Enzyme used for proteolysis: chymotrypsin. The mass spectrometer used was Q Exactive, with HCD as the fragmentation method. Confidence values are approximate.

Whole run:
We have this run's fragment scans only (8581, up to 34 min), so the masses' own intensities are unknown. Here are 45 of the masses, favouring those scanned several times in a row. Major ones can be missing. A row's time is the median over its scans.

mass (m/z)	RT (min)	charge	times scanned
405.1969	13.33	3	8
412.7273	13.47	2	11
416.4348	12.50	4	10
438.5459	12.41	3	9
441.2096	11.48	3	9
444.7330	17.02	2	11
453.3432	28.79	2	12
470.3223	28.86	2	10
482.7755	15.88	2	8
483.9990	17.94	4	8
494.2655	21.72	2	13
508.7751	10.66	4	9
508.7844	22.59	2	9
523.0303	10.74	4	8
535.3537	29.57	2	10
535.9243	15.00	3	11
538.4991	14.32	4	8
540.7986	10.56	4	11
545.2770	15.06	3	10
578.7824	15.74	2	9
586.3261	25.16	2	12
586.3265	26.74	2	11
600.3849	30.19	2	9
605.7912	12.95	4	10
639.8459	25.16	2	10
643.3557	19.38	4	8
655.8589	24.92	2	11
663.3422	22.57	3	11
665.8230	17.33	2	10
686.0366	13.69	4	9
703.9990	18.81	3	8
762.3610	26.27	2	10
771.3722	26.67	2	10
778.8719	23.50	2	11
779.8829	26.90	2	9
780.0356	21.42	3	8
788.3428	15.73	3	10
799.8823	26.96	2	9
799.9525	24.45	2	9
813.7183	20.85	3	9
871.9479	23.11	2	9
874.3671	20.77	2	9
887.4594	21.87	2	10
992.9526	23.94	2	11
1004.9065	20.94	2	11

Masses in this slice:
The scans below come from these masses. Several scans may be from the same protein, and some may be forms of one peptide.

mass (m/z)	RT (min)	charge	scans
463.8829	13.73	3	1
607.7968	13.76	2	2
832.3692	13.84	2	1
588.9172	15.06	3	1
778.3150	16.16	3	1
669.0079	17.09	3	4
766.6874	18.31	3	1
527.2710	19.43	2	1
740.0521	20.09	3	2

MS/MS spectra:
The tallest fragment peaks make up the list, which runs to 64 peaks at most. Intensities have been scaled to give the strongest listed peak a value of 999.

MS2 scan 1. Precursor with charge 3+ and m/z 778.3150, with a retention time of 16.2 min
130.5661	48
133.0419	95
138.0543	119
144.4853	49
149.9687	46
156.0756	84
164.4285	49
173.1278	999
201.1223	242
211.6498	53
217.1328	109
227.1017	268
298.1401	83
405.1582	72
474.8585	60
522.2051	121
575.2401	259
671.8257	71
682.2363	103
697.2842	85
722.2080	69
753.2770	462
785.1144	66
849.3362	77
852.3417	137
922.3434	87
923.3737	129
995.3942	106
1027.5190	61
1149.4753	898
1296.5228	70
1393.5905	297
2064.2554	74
Labelled peaks: y1 156.0756; y5 522.2051; y6 682.2363; y7 753.2770; y8 852.3417; y9 923.3737; y11 1149.4753; y11^2 575.2401; y12 1296.5228; y13 1393.5905; b2 201.1223; b9-H2O 922.3434; a2 173.1278; internal PE 227.1017; internal PEA 298.1401; internal C(+57.02)PF 405.1582; immonium C(cam) 133.0419
Top candidate: TVSGTSSC(+57.02)C(+57.02)PFPEAVAC(+57.02)GDGHH
Match confidence: 90%

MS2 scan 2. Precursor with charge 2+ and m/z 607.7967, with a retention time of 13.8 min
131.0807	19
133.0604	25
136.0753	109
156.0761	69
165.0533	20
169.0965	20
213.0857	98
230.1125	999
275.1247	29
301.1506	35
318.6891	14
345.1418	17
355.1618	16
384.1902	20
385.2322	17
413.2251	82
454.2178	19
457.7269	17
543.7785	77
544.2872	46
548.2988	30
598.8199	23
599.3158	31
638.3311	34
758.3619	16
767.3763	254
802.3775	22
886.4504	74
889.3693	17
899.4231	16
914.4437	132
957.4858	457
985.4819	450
Labelled peaks: y1 133.0604; y2 230.1125; y3 301.1506; y8 802.3775; b4 413.2251; b7 638.3311; b8 767.3763; b8^2 384.1902; b9 914.4437; b9^2 457.7269; b10 985.4819; y2-NH3 213.0857; a4 385.2322; a9 886.4504; a10 957.4858; internal AP 169.0965; internal PGAE 355.1618
Top candidate: NRAAPGAEFAPN
Match confidence: 99%

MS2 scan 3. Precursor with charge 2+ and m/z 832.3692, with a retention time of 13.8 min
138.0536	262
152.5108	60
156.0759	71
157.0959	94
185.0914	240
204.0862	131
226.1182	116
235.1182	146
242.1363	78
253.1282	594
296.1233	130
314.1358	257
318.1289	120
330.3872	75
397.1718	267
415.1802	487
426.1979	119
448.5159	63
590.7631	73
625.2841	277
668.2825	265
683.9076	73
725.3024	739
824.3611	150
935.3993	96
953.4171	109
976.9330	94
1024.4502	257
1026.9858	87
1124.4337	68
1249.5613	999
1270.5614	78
Labelled peaks: y1 156.0759; y2 253.1282; y6 668.2825; y7 725.3024; y8 824.3611; y9 953.4171; y10 1024.4502; y12 1249.5613; y12^2 625.2841; b2 185.0914; b3 314.1358; b4 415.1802; y2-H2O 235.1182; y9-H2O 935.3993; b3-H2O 296.1233; b4-H2O 397.1718; a2 157.0959; internal PQ 226.1182; internal SET 318.1289; internal PQAE 426.1979
Top candidate: PSETPQAEVGPTGC(+57.02)PH
Match confidence: 99%

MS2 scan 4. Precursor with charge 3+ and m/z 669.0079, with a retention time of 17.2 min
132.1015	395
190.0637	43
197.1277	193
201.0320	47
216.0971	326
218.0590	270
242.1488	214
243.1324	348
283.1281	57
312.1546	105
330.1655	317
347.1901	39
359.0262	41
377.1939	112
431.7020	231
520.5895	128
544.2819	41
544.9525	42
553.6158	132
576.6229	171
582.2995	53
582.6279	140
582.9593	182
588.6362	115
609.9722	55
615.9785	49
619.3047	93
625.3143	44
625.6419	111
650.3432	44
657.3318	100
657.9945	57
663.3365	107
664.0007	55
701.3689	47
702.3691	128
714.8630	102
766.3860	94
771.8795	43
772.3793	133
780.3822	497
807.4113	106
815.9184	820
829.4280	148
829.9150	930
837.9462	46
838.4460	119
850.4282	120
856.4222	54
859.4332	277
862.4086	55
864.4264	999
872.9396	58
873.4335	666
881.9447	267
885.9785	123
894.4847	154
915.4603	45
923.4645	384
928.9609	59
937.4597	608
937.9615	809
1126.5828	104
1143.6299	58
Labelled peaks: y1 132.1015; y3 347.1901; y10 1143.6299; y14^2 837.9462; y15^2 894.4847; b2 218.0590; b6 702.3691; b7 862.4086; b7^2 431.7020; b11^2 650.3432; b12^2 714.8630; b13^2 780.3822; b14^2 829.9150; b15^2 873.4335; b16^2 937.4597; y2-H2O 242.1488; y2-NH3 243.1324; y3-NH3 330.1655; y10-NH3 1126.5828; y14-NH3^2 829.4280; y15-NH3^2 885.9785; b13-NH3^2 771.8795; b15-H2O^2 864.4264; a2 190.0637; precursor-NH3^3 663.3365; internal SQ 216.0971; b16^2 M+1 937.9615
Top candidate: GC(+57.02)ISRKC(+57.02)PAIREMVSQL
Match confidence: 99%

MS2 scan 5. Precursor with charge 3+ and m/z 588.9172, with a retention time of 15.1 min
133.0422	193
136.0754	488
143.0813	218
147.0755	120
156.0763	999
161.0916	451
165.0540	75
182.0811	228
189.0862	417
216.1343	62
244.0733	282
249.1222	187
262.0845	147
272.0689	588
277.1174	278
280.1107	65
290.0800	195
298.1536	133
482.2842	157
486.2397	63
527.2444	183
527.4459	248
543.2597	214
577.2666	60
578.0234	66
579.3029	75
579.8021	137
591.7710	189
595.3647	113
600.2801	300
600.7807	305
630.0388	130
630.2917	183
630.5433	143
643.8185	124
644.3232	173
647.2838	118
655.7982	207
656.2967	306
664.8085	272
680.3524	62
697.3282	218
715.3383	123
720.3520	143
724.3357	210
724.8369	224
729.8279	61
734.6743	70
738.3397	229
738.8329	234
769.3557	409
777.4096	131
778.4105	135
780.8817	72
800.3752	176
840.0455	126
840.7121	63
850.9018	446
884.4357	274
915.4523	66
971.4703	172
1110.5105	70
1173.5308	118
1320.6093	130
Labelled peaks: y1 156.0763; y4 482.2842; y5 595.3647; y7 884.4357; y8 971.4703; y8^2 486.2397; y9^2 543.2597; y10^2 600.2801; y11^2 664.8085; y12^2 738.3397; b2 290.0800; y10-NH3^2 591.7710; y11-H2O^2 655.7982; y11-NH3^2 656.2967; y12-NH3^2 729.8279; b2-H2O 272.0689; a2 262.0845; immonium C(cam) 133.0422; y10^2 M+1 600.7807
Top candidate: EC(+57.02)FENNSC(+57.02)EIRGLH
Match confidence: 99%

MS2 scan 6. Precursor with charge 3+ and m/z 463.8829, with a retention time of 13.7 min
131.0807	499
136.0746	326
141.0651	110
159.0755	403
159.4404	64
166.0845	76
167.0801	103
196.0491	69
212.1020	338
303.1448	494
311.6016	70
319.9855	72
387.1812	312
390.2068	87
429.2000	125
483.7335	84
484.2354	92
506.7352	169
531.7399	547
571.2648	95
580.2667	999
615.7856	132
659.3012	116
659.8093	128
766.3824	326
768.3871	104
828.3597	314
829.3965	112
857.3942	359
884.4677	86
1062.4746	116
Labelled peaks: y1 166.0845; y2 303.1448; y8 1062.4746; y8^2 531.7399; y9^2 580.2667; y9^3 387.1812; y10^2 615.7856; y11^2 659.3012; b2 159.0755; y9-H2O^2 571.2648; b2-H2O 141.0651; b3-H2O 212.1020; a2 131.0807
Top candidate: ASAPTDRNLC(+57.02)HF isolated at M+1
Match confidence: 99%

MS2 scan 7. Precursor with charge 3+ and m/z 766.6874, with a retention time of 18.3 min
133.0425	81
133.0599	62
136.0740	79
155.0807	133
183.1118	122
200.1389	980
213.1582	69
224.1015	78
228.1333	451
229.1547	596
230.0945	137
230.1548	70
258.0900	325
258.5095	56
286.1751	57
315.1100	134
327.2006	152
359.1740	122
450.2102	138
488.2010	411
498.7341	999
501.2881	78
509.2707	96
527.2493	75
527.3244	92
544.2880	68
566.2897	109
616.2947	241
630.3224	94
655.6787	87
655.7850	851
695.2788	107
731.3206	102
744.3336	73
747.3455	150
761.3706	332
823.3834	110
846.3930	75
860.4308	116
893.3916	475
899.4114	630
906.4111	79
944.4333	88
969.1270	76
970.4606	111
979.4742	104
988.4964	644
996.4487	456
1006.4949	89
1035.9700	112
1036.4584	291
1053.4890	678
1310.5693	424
Labelled peaks: y1 133.0599; y4 488.2010; y5 616.2947; y6 731.3206; y8 899.4114; y8^2 450.2102; y9 996.4487; y9^2 498.7341; y10 1053.4890; y10^2 527.2493; y12 1310.5693; y12^2 655.7850; y17^2 970.4606; y18^2 1035.9700; b2 228.1333; b3 359.1740; b6 747.3455; b7 860.4308; b8 988.4964; y10-NH3 1036.4584; a2 200.1389; internal GP 155.0807; internal PC(+57.02)-CO 230.0945; internal PC(+57.02) 258.0900; internal PC(+57.02)G 315.1100; internal KMLQ 501.2881; internal PPADK 509.2707; immonium C(cam) 133.0425
Top candidate: NLMEKMLQPC(+57.02)GPPADKPEEN
Match confidence: 99%

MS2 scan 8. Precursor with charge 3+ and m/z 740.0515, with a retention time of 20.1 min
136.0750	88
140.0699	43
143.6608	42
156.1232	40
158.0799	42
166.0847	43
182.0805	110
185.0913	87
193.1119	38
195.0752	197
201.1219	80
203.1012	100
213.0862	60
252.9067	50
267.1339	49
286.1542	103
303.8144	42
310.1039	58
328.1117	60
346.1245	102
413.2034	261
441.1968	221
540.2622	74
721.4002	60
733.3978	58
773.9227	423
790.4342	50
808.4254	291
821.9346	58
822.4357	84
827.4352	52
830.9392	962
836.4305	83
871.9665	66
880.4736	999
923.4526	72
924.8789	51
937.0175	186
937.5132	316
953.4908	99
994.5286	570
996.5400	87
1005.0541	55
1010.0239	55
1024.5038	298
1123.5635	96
Labelled peaks: y1 182.0805; y6 721.4002; y7 808.4254; y8 923.4526; y9 1024.5038; y10 1123.5635; y14^2 773.9227; y15^2 830.9392; y16^2 880.4736; y17^2 937.0175; y18^2 994.5286; b3 346.1245; y15-H2O^2 821.9346; y15-NH3^2 822.4357; y16-NH3^2 871.9665; b2-H2O 213.0862; b3-H2O 328.1117; b4-H2O 441.1968; b5-H2O 540.2622; b18-H2O^2 953.4908; b19-H2O^2 1010.0239; a2 203.1012; internal VT 201.1219; immonium Y 136.0750; y17^2 M+1 937.5132
Top candidate: ETDLVNPRGIVTDSVRGNLY
Match confidence: 99%

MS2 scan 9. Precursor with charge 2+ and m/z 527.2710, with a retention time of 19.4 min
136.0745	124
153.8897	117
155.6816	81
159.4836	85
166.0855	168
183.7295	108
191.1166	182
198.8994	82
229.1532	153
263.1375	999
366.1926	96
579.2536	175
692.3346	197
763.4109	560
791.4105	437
Labelled peaks: y1 166.0855; y2 263.1375; b5 579.2536; b6 692.3346; b7 791.4105; a7 763.4109; immonium Y 136.0745
Top candidate: RYGSDIVPF
Match confidence: 99%

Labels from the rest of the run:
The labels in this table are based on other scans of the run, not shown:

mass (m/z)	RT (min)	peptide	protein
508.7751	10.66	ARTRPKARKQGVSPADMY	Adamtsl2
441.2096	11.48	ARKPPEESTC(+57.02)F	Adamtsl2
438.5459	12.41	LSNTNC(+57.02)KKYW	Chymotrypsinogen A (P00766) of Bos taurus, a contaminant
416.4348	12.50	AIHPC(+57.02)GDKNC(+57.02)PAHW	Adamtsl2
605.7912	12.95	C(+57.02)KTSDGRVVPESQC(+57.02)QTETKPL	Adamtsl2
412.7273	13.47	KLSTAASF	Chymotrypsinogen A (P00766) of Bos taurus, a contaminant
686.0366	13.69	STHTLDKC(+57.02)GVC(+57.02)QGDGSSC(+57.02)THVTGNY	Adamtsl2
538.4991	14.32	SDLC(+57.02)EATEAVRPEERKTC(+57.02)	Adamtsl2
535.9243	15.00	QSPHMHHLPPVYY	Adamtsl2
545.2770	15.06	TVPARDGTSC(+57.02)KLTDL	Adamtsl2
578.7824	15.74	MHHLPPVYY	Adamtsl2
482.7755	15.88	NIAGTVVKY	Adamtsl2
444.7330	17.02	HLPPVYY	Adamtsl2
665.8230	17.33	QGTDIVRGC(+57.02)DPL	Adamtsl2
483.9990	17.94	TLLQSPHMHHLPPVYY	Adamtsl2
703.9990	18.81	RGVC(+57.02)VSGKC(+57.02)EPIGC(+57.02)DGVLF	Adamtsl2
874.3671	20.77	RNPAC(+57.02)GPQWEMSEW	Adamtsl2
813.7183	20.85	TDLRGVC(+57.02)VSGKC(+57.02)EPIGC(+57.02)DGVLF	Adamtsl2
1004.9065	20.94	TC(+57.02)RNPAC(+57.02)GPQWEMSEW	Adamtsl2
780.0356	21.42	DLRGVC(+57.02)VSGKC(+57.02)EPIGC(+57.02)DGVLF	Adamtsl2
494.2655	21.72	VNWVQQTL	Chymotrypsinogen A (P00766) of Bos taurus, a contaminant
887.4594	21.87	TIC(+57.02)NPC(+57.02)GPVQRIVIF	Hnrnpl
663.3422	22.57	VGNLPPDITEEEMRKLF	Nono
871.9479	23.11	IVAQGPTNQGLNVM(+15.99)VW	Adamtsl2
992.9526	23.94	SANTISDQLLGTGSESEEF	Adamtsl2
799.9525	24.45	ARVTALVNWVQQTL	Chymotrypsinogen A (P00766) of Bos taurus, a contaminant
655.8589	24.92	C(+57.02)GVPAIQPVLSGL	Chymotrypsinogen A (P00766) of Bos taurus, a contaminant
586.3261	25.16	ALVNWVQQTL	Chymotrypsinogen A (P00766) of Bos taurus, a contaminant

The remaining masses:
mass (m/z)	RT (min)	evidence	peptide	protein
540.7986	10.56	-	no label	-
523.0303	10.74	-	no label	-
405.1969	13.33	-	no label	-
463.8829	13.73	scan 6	ASAPTDRNLC(+57.02)HF isolated at M+1	-
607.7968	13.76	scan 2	NRAAPGAEFAPN	-
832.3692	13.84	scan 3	PSETPQAEVGPTGC(+57.02)PH	-
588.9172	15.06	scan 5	EC(+57.02)FENNSC(+57.02)EIRGLH	-
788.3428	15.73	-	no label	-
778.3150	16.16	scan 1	TVSGTSSC(+57.02)C(+57.02)PFPEAVAC(+57.02)GDGHH	-
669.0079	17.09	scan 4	GC(+57.02)ISRKC(+57.02)PAIREMVSQL	-
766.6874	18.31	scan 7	NLMEKMLQPC(+57.02)GPPADKPEEN	-
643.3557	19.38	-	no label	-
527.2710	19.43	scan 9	RYGSDIVPF	-
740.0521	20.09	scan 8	ETDLVNPRGIVTDSVRGNLY	-
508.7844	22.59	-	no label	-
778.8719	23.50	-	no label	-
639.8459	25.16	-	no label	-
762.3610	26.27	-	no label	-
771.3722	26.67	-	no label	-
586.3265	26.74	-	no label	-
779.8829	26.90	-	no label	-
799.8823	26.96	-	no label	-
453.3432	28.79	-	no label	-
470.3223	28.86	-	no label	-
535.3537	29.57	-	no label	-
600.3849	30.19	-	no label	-